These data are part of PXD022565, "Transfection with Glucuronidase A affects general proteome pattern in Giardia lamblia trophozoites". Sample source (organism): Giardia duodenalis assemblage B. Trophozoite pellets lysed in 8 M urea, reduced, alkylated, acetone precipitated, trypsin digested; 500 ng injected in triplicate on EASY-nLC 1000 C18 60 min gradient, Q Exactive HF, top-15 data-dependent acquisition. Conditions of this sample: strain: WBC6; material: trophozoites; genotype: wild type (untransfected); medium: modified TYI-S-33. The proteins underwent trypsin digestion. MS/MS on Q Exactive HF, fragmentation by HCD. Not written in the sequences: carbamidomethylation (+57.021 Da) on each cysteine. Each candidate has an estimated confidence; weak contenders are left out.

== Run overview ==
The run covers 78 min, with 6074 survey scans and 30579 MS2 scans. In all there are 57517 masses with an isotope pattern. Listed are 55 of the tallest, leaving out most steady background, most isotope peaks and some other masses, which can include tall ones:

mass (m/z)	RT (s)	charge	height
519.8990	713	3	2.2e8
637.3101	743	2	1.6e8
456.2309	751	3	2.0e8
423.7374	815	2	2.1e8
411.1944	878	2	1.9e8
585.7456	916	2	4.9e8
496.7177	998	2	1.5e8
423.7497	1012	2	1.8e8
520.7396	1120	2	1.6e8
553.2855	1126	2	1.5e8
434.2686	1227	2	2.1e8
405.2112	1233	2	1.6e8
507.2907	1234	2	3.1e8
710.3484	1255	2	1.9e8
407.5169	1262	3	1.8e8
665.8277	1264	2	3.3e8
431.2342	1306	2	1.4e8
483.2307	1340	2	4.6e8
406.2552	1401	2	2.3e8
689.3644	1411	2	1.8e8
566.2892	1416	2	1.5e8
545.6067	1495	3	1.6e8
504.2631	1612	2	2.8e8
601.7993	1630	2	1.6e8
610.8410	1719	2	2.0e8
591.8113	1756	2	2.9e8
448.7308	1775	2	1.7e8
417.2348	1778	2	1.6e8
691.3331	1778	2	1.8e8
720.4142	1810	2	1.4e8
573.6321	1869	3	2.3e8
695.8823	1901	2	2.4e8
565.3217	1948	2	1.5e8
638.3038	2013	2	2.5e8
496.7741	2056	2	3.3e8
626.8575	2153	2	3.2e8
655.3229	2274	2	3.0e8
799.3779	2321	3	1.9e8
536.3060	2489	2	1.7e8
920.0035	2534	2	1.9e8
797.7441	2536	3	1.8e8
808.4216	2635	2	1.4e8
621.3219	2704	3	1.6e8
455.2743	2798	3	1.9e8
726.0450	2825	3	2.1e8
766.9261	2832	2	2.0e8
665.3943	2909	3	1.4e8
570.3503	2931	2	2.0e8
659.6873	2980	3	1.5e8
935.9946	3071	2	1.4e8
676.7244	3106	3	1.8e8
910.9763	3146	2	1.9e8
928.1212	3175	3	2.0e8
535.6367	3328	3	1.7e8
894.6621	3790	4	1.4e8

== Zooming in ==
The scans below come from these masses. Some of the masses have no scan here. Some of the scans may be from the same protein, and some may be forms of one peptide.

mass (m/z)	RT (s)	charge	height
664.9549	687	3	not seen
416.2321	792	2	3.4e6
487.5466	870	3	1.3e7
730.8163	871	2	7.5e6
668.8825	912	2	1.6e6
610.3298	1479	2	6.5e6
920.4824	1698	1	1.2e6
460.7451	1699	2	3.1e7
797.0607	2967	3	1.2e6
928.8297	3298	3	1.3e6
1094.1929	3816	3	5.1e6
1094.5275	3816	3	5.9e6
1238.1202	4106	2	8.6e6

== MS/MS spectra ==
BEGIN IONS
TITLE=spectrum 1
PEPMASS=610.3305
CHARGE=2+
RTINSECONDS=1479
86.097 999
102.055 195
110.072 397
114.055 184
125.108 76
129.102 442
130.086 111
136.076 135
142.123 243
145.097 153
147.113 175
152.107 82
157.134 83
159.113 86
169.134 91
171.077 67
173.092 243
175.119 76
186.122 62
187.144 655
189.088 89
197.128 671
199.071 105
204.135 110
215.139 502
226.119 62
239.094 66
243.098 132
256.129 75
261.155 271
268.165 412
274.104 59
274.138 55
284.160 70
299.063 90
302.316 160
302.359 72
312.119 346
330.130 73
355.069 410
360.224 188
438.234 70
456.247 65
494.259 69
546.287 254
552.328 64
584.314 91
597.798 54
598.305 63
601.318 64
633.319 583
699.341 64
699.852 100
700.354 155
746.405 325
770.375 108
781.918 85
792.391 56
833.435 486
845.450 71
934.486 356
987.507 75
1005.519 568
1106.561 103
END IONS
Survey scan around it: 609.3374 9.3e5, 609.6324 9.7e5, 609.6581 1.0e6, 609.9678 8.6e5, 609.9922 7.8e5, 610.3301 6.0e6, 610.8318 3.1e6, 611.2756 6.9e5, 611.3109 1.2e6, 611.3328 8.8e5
What each peak is:
ion	m/z
y1 +K	147.113
y2 +N	261.155
y3 +V	360.224
y5 +GE	546.287
y6 +S	633.319
y7 +L	746.405
y8 +S	833.435
y9 +T	934.486
y10 +A	1005.519
y11 +T	1106.561
b2 +LT	215.139
y1-H2O	129.102
y1-NH3	130.086
y10-H2O	987.507
y10-H2O++	494.259
b2-H2O	197.128
b3-H2O	268.165
b5-H2O	456.247
a2	187.144
p-H2O++	601.318
int. TA-CO	145.097
int. TS-H2O	171.077
int. TA	173.092
int. TS	189.088
int. TAT-H2O	256.129
int. SGE	274.104
int. TAT	274.138
immonium L/I	86.097
immonium E	102.055
Proposed peptides: {"LTATSLSGEVNK": "near certain, 99%"}

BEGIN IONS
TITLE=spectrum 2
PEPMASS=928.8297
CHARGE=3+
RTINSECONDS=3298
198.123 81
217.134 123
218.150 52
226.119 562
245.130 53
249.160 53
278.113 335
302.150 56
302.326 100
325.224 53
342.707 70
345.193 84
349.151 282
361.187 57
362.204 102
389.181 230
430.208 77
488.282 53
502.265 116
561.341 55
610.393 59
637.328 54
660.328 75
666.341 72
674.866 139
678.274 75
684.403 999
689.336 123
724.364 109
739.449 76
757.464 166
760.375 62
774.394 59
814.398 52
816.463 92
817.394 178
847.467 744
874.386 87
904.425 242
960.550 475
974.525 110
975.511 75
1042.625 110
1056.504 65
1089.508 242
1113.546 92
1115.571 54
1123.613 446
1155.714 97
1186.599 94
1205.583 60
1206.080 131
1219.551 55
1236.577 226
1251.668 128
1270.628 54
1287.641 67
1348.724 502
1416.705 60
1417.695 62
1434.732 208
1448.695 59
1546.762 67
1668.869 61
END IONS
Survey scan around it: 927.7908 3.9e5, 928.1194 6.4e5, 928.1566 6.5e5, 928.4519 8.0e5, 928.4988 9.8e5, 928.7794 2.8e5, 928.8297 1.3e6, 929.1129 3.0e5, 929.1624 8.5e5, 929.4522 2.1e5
What each peak is:
ion	m/z
y4	488.282
y6 +PV	684.403
y6++	342.707
y7 +Y	847.467
y8 +L	960.550
y9 +Y	1123.613
y10 +Q	1251.668
y11 +P	1348.724
y11++	674.866
b2 +YN	278.113
b3 +A	349.151
b6 +VDD	678.274
b8 +PV	874.386
b10 +KI	1115.571
b11 +A	1186.599
b13 +TF	1434.732
b4-H2O	430.208
b12-NH3	1270.628
b13-H2O	1416.705
b13-NH3	1417.695
int. PQ-CO	198.123
int. FP-CO	217.134
int. PQ	226.119
int. FP	245.130
int. PVK	325.224
int. PQY	389.181
int. PQYL	502.265
int. PVKIAT	610.393
Proposed peptides: {"YNAVDDPVKIATFPQYLYPVALER with an M+2 precursor": "very likely, 90%"}

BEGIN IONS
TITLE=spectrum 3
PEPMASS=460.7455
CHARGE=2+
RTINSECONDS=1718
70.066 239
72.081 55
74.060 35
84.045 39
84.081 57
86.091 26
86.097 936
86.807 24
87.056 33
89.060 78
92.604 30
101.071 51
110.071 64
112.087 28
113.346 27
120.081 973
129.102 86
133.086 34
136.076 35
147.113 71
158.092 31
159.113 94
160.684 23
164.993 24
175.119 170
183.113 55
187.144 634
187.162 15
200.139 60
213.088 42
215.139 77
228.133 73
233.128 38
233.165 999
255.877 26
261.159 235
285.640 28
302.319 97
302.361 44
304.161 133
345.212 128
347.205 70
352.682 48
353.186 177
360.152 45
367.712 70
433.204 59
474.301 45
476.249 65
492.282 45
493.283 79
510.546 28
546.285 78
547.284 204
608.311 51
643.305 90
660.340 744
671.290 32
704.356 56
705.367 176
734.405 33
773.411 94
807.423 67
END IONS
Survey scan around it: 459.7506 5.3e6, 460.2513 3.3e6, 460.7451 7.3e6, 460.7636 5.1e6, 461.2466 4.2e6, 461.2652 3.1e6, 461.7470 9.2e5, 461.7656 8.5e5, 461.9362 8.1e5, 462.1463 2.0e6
What each peak is:
ion	m/z
y1 +R	175.119
y2 +E	304.161
y3 +E	433.204
y4 +L	546.285
y6 +IN	773.411
b2 +FI	261.159
y1-NH3	158.092
y5-NH3	643.305
a2	233.165
a3	347.205
int. IN-CO	200.139
int. IN	228.133
immonium E-H2O	84.045
immonium L/I	86.097
immonium N	87.056
immonium R-NH3	112.087
immonium F	120.081
Proposed peptides: {"FINLEER": "near certain, 99%"}

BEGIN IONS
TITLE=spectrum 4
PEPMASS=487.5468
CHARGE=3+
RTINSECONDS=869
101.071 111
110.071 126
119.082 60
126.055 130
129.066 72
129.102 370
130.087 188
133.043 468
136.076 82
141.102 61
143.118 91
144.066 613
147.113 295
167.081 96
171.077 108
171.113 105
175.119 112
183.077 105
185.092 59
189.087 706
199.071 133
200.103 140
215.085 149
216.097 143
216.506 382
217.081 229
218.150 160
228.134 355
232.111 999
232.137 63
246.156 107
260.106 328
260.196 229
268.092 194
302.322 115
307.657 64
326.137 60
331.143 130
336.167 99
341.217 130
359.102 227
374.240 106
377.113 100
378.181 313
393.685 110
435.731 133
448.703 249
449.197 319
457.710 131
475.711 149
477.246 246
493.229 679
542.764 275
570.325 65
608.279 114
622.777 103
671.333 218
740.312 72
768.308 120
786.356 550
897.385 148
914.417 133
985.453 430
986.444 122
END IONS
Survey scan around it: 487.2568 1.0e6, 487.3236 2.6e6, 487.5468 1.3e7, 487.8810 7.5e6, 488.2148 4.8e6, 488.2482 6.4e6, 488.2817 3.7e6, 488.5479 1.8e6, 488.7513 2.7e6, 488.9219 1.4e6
What each peak is:
ion	m/z
y1 +K	147.113
y2 +A	218.150
y3 +C	378.181
y4 +V	477.246
y5++ +H	307.657
y6 +G	671.333
y6++	336.167
y7 +D	786.356
y7++	393.685
y8 +Q	914.417
y8++	457.710
y9 +A	985.453
y9++	493.229
y10++ +V	542.764
y11++ +C	622.777
b2 +DT	217.081
b3 +C	377.113
y1-H2O	129.102
y1-NH3	130.087
y8-NH3	897.385
y8-H2O++	448.703
y8-NH3++	449.197
b2-H2O	199.071
b3-H2O	359.102
a2	189.087
int. VA-CO	143.118
int. VA	171.113
int. AQ	200.103
int. CV-CO	232.111
int. CV	260.106
int. CVA	331.143
immonium Q	101.071
immonium H	110.071
immonium C(cam)	133.043
Proposed peptides: {"DTCVAQDGHVCAK": "near certain, 99%"}

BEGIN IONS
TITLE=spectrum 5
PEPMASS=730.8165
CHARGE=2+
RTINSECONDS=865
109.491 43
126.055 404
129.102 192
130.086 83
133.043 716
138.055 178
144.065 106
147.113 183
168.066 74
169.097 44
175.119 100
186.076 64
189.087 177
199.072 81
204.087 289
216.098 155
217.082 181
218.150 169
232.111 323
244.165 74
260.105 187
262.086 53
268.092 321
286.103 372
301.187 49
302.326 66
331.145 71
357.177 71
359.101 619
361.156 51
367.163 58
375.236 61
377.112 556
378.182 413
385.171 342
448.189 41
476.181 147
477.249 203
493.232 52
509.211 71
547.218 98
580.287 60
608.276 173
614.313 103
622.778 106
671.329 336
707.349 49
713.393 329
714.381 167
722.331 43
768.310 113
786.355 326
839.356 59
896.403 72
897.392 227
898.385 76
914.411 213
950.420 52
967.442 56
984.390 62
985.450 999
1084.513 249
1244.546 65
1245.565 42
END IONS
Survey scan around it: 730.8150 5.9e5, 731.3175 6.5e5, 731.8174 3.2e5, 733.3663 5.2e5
The same neutral mass as scan 4, in a different charge state and at about the same time. Recurring here: that scan's y3, y4, y6, y7, y8, y9, y9++ and y11++.
What each peak is:
ion	m/z
y1 +K	147.113
y2 +A	218.150
y3 +C	378.182
y4 +V	477.249
y5 +H	614.313
y6 +G	671.329
y7 +D	786.355
y8 +Q	914.411
y9 +A	985.450
y9++	493.232
y10 +V	1084.513
y11 +C	1244.546
y11++	622.778
b2 +DT	217.082
b3 +C	377.112
b4 +V	476.181
b5 +A	547.218
b9	984.390
y1-H2O	129.102
y1-NH3	130.086
y3-NH3	361.156
y7-NH3++	385.171
y8-H2O	896.403
y8-NH3	897.392
y9-H2O	967.442
b2-H2O	199.072
b3-H2O	359.101
a2	189.087
int. CV-CO	232.111
int. CV	260.105
int. TC	262.086
int. CVA	331.145
immonium C(cam)	133.043
Proposed peptides: {"DTCVAQDGHVCAK": "near certain, 99%"}

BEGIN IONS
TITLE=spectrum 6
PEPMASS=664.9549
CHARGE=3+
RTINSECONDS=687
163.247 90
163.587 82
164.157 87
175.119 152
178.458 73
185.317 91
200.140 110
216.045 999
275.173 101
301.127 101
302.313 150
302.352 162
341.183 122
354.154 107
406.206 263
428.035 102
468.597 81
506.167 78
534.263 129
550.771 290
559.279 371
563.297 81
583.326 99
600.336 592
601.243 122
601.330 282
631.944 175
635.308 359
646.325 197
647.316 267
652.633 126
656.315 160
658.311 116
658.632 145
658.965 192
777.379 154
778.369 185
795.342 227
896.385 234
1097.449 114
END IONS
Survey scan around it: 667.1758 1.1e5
What each peak is:
ion	m/z
y1 +R	175.119
y4 +GSS	406.206
y5 +Q	534.263
y6 +T	635.308
y7 +C	795.342
y8 +T	896.385
b2 +AK	200.140
Proposed peptides: {"AKDAAHSDNGETCTQGSSR with an M+1 precursor": "likely, 75%", "AKDAAHSDN(deam)GETCTQGSSR": "long shot, 15%"}
The 1 Da shift has two readings: isotope or deamidation.

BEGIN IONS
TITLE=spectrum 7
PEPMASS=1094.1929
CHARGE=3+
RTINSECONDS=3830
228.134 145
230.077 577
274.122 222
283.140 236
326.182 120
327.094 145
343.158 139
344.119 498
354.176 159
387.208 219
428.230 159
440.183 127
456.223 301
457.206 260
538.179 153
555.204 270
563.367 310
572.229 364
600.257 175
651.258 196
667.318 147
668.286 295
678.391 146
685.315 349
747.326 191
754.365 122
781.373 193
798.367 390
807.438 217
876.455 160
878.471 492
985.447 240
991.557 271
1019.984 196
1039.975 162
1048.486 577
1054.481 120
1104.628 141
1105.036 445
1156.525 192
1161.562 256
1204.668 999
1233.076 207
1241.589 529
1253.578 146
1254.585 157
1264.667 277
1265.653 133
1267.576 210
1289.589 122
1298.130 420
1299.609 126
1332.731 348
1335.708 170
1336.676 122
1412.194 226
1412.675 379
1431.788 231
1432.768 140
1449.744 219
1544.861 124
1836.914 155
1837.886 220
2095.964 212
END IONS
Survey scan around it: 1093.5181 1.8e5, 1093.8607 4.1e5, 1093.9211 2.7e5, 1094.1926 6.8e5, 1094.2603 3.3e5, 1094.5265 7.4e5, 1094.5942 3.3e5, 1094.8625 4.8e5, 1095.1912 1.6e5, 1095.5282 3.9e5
What each peak is:
ion	m/z
y4	563.367
y5 +D	678.391
y6 +E	807.438
y7 +A	878.471
y8 +L	991.557
y9 +L	1104.628
y10 +C	1264.667
y11 +A	1335.708
y12 +N	1449.744
y15++ +SNT	876.455
y18++ +GDD	1019.984
y19 +G	2095.964
y19++	1048.486
y20++ +I	1105.036
y21++ +I	1161.562
y22++ +C	1241.589
y23++ +I	1298.130
y25++ +DI	1412.194
b2 +DN	230.077
b3 +N	344.119
b4 +L	457.206
b5 +D	572.229
b6 +I	685.315
y19-NH3++	1039.975
y22-NH3++	1233.076
b3-NH3	327.094
b4-NH3	440.183
b5-NH3	555.204
b6-H2O	667.318
b6-NH3	668.286
b7-NH3	781.373
b9-NH3	1054.481
int. NL	228.134
int. IC	274.122
int. NLD	343.158
int. IIC	387.208
Proposed peptides: {"DNNLDIICIIGGDDSNTNACLLAEDFLKR with an M+1 precursor": "near certain, 99%"}

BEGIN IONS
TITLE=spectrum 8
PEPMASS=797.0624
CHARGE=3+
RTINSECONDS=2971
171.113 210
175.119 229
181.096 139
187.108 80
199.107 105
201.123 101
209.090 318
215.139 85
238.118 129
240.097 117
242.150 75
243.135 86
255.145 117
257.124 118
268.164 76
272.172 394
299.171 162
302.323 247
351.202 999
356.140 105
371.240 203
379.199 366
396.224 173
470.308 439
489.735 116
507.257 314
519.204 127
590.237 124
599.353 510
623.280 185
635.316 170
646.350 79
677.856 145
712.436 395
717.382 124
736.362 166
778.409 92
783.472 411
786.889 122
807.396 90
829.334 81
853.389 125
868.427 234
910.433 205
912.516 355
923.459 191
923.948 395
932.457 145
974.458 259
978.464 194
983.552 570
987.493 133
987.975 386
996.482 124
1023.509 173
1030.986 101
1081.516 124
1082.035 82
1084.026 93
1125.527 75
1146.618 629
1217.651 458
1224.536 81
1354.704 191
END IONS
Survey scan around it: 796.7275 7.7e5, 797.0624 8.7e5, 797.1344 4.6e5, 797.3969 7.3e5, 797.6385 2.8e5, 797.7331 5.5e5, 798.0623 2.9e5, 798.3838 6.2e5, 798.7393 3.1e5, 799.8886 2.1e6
What each peak is:
ion	m/z
y1 +R	175.119
y2 +P	272.172
y3 +V	371.240
y4 +V	470.308
y5 +E	599.353
y6 +L	712.436
y7 +A	783.472
y8 +E	912.516
y9 +A	983.552
y10 +Y	1146.618
y11 +A	1217.651
y12 +H	1354.704
y12++	677.856
y14++ +SM	786.889
y15++ +Y	868.427
y16++ +Q	932.457
y17++ +Q	996.482
y2-NH3	255.145
y16-H2O++	923.459
y16-NH3++	923.948
y17-NH3++	987.975
b2-H2O	209.090
b4-H2O	379.199
b5-H2O	507.257
b6-H2O	635.316
b11-H2O	1224.536
a2	199.107
int. GL	171.113
int. LE-CO	215.139
int. LQ	242.150
int. LE	243.135
int. QQ	257.124
int. PGL	268.164
int. GLQ	299.171
int. SMH	356.140
int. PGLQ	396.224
int. YSMH	519.204
Proposed peptides: {"EPGLQQYSMHAYAEALEVVPR with an M+1 precursor": "near certain, 99%"}

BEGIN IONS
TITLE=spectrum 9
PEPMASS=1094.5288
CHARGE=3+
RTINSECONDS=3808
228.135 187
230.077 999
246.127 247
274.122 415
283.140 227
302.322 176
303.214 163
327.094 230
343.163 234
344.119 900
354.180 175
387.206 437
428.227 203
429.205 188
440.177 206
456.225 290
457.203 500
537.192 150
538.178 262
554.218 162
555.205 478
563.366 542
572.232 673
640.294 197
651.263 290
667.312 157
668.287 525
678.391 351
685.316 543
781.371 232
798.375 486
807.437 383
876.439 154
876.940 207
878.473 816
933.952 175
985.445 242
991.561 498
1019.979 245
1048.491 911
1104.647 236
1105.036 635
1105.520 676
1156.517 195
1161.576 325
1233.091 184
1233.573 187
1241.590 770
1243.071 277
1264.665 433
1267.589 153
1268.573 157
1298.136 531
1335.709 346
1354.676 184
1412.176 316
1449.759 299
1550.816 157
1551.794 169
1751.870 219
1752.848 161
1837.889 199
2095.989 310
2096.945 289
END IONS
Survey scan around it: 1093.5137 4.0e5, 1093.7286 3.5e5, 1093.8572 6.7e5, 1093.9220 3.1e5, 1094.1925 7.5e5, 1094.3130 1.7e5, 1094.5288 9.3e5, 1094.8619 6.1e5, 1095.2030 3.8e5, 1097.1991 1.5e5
What each peak is:
ion	m/z
y2 +KR	303.214
y4 +FL	563.366
y5 +D	678.391
y6 +E	807.437
y7 +A	878.473
y8 +L	991.561
y9 +L	1104.647
y10 +C	1264.665
y11 +A	1335.709
y12 +N	1449.759
y13 +T	1550.816
y15 +SN	1751.870
y15++	876.439
y16++ +D	933.952
y18++ +GD	1019.979
y19 +G	2095.989
y19++	1048.491
y20++ +I	1105.036
y21++ +I	1161.576
y22++ +C	1241.590
y23++ +I	1298.136
y24++ +I	1354.676
y25++ +D	1412.176
b2 +DN	230.077
b3 +N	344.119
b4 +L	457.203
b5 +D	572.232
b6 +I	685.316
y22-NH3++	1233.091
b3-NH3	327.094
b4-NH3	440.177
b5-H2O	554.218
b5-NH3	555.205
b6-H2O	667.312
b6-NH3	668.287
b7-NH3	781.371
int. NL	228.135
int. IC-CO	246.127
int. IC	274.122
int. NLD	343.163
int. IIC	387.206
y15++ isotope	876.940
Proposed peptides: {"DNNLDIICIIGGDDSNTNACLLAEDFLKR with an M+2 precursor": "near certain, 99%"}

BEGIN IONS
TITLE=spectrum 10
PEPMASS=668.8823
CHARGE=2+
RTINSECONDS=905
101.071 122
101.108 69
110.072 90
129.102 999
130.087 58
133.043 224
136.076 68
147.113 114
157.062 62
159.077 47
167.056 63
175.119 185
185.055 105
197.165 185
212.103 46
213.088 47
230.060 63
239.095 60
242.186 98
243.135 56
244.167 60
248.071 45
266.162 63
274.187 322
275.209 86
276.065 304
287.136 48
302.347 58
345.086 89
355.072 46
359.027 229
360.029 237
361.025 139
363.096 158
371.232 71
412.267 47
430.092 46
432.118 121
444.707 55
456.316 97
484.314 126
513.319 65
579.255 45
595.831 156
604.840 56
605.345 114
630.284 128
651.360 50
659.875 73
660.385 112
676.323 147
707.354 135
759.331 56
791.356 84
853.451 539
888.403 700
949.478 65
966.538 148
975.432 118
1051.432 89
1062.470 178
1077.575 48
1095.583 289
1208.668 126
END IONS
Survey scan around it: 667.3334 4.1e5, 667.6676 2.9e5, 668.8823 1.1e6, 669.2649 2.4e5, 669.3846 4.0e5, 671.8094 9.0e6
What each peak is:
ion	m/z
y1 +K	147.113
y2 +K	275.209
y3 +H	412.267
y4 +T	513.319
y7 +PNE	853.451
y8 +L	966.538
y9 +E	1095.583
y10 +I	1208.668
y10++	604.840
b2 +KI	242.186
b3 +E	371.232
b4 +L	484.314
b10++	595.831
y1-H2O	129.102
y1-NH3	130.087
y9-H2O	1077.575
a1	101.108
a4	456.316
p-H2O++	659.875
int. PNETH	579.255
int. PNETHK	707.354
immonium H	110.072
Proposed peptides: {"KIELPNETHKK": "near certain, 99%"}
Apparently also in the isolation window: CDSSPDSAEDVR/2 at m/z 669.27, with y1 175.119, y2 274.187, b2 276.065, b3 363.096, y6 676.323, y7 791.356, y8 888.403, y10 1062.470

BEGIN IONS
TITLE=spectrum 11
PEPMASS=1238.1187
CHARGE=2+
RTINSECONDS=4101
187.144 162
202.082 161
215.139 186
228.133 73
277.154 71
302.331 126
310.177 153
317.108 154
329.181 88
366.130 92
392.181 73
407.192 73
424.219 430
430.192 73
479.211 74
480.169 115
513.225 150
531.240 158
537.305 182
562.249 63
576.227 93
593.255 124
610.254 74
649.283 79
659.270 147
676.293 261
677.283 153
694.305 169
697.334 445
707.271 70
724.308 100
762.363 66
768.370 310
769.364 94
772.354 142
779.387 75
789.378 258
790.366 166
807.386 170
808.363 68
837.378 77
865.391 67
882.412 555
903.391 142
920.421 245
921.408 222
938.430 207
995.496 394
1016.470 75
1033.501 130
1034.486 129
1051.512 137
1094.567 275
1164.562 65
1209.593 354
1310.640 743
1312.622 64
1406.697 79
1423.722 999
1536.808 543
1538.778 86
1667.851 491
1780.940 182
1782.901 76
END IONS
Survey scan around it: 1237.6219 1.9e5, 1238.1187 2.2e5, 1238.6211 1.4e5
What each peak is:
ion	m/z
y2 +YK	310.177
y3 +N	424.219
y4 +I	537.305
y5 +C	697.334
y6 +A	768.370
y7 +N	882.412
y8 +L	995.496
y9 +V	1094.567
y10 +D	1209.593
y11 +T	1310.640
y12 +L	1423.722
y13 +I	1536.808
y14 +M	1667.851
y15 +L	1780.940
b2 +TL	215.139
b3 +N	329.181
b5 +SD	531.240
b6 +Y	694.305
b7 +L	807.386
b8 +M	938.430
b9 +I	1051.512
y3-NH3	407.192
y7-NH3	865.391
y12-NH3	1406.697
b5-H2O	513.225
b6-H2O	676.293
b6-NH3	677.283
b7-H2O	789.378
b7-NH3	790.366
b8-H2O	920.421
b8-NH3	921.408
b9-H2O	1033.501
b9-NH3	1034.486
a2	187.144
int. NS	202.082
int. LN	228.133
int. YL	277.154
int. NSD	317.108
int. SDY	366.130
int. DYL	392.181
int. LNSD	430.192
int. SDYL	479.211
int. NSDY	480.169
Proposed peptides: {"TLNSDYLMILTDVLNACINYK with an M+1 precursor": "near certain, 99%"}

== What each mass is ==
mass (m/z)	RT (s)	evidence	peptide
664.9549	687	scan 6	AKDAAHSDNGETCTQGSSR with an M+1 precursor (uncertain)
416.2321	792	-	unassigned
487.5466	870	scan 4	DTCVAQDGHVCAK
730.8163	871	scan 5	DTCVAQDGHVCAK
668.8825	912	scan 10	KIELPNETHKK
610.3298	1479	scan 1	LTATSLSGEVNK
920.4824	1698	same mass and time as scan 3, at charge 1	FINLEER
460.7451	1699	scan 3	FINLEER
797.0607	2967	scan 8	EPGLQQYSMHAYAEALEVVPR with an M+1 precursor
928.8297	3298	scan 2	YNAVDDPVKIATFPQYLYPVALER with an M+2 precursor
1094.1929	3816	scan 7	DNNLDIICIIGGDDSNTNACLLAEDFLKR with an M+1 precursor
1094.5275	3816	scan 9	DNNLDIICIIGGDDSNTNACLLAEDFLKR with an M+2 precursor
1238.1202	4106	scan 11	TLNSDYLMILTDVLNACINYK with an M+1 precursor